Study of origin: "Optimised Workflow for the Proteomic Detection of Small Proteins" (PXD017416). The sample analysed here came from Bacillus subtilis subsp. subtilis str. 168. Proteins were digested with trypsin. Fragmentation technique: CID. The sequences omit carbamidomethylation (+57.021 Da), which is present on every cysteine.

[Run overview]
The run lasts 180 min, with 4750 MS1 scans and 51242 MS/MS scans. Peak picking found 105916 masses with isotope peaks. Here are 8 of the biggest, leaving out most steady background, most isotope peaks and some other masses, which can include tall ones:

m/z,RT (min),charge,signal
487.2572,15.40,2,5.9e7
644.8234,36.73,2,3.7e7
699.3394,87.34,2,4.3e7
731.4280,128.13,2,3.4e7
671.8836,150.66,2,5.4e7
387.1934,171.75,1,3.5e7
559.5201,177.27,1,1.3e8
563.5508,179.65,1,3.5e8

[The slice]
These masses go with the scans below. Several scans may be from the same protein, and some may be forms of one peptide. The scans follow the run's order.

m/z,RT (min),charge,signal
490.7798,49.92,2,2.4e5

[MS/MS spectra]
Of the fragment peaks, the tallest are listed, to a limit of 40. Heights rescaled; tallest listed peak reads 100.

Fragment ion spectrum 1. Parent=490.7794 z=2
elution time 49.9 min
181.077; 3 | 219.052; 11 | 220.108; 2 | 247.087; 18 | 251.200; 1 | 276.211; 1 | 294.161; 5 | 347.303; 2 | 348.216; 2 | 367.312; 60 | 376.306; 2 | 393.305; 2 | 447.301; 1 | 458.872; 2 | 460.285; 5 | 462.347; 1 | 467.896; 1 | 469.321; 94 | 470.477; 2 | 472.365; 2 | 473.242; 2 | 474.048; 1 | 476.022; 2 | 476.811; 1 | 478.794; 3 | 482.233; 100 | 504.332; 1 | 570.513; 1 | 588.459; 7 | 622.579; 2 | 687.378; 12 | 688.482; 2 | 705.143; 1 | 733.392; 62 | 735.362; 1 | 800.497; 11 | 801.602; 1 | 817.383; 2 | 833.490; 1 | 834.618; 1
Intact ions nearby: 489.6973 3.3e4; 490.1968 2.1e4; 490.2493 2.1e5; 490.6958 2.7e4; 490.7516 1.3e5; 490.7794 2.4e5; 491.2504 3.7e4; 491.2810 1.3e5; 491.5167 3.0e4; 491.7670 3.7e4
Best candidate: (+43.01)-HLVQLAEK - tentative
Explained peaks: [(181.077, "b1"), (294.161, "b2"), (460.285, "y4"), (800.497, "y7")]

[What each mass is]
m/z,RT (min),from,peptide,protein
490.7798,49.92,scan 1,(+43.01)-HLVQLAEK (only a guess),"yhfE, if the peptide is right"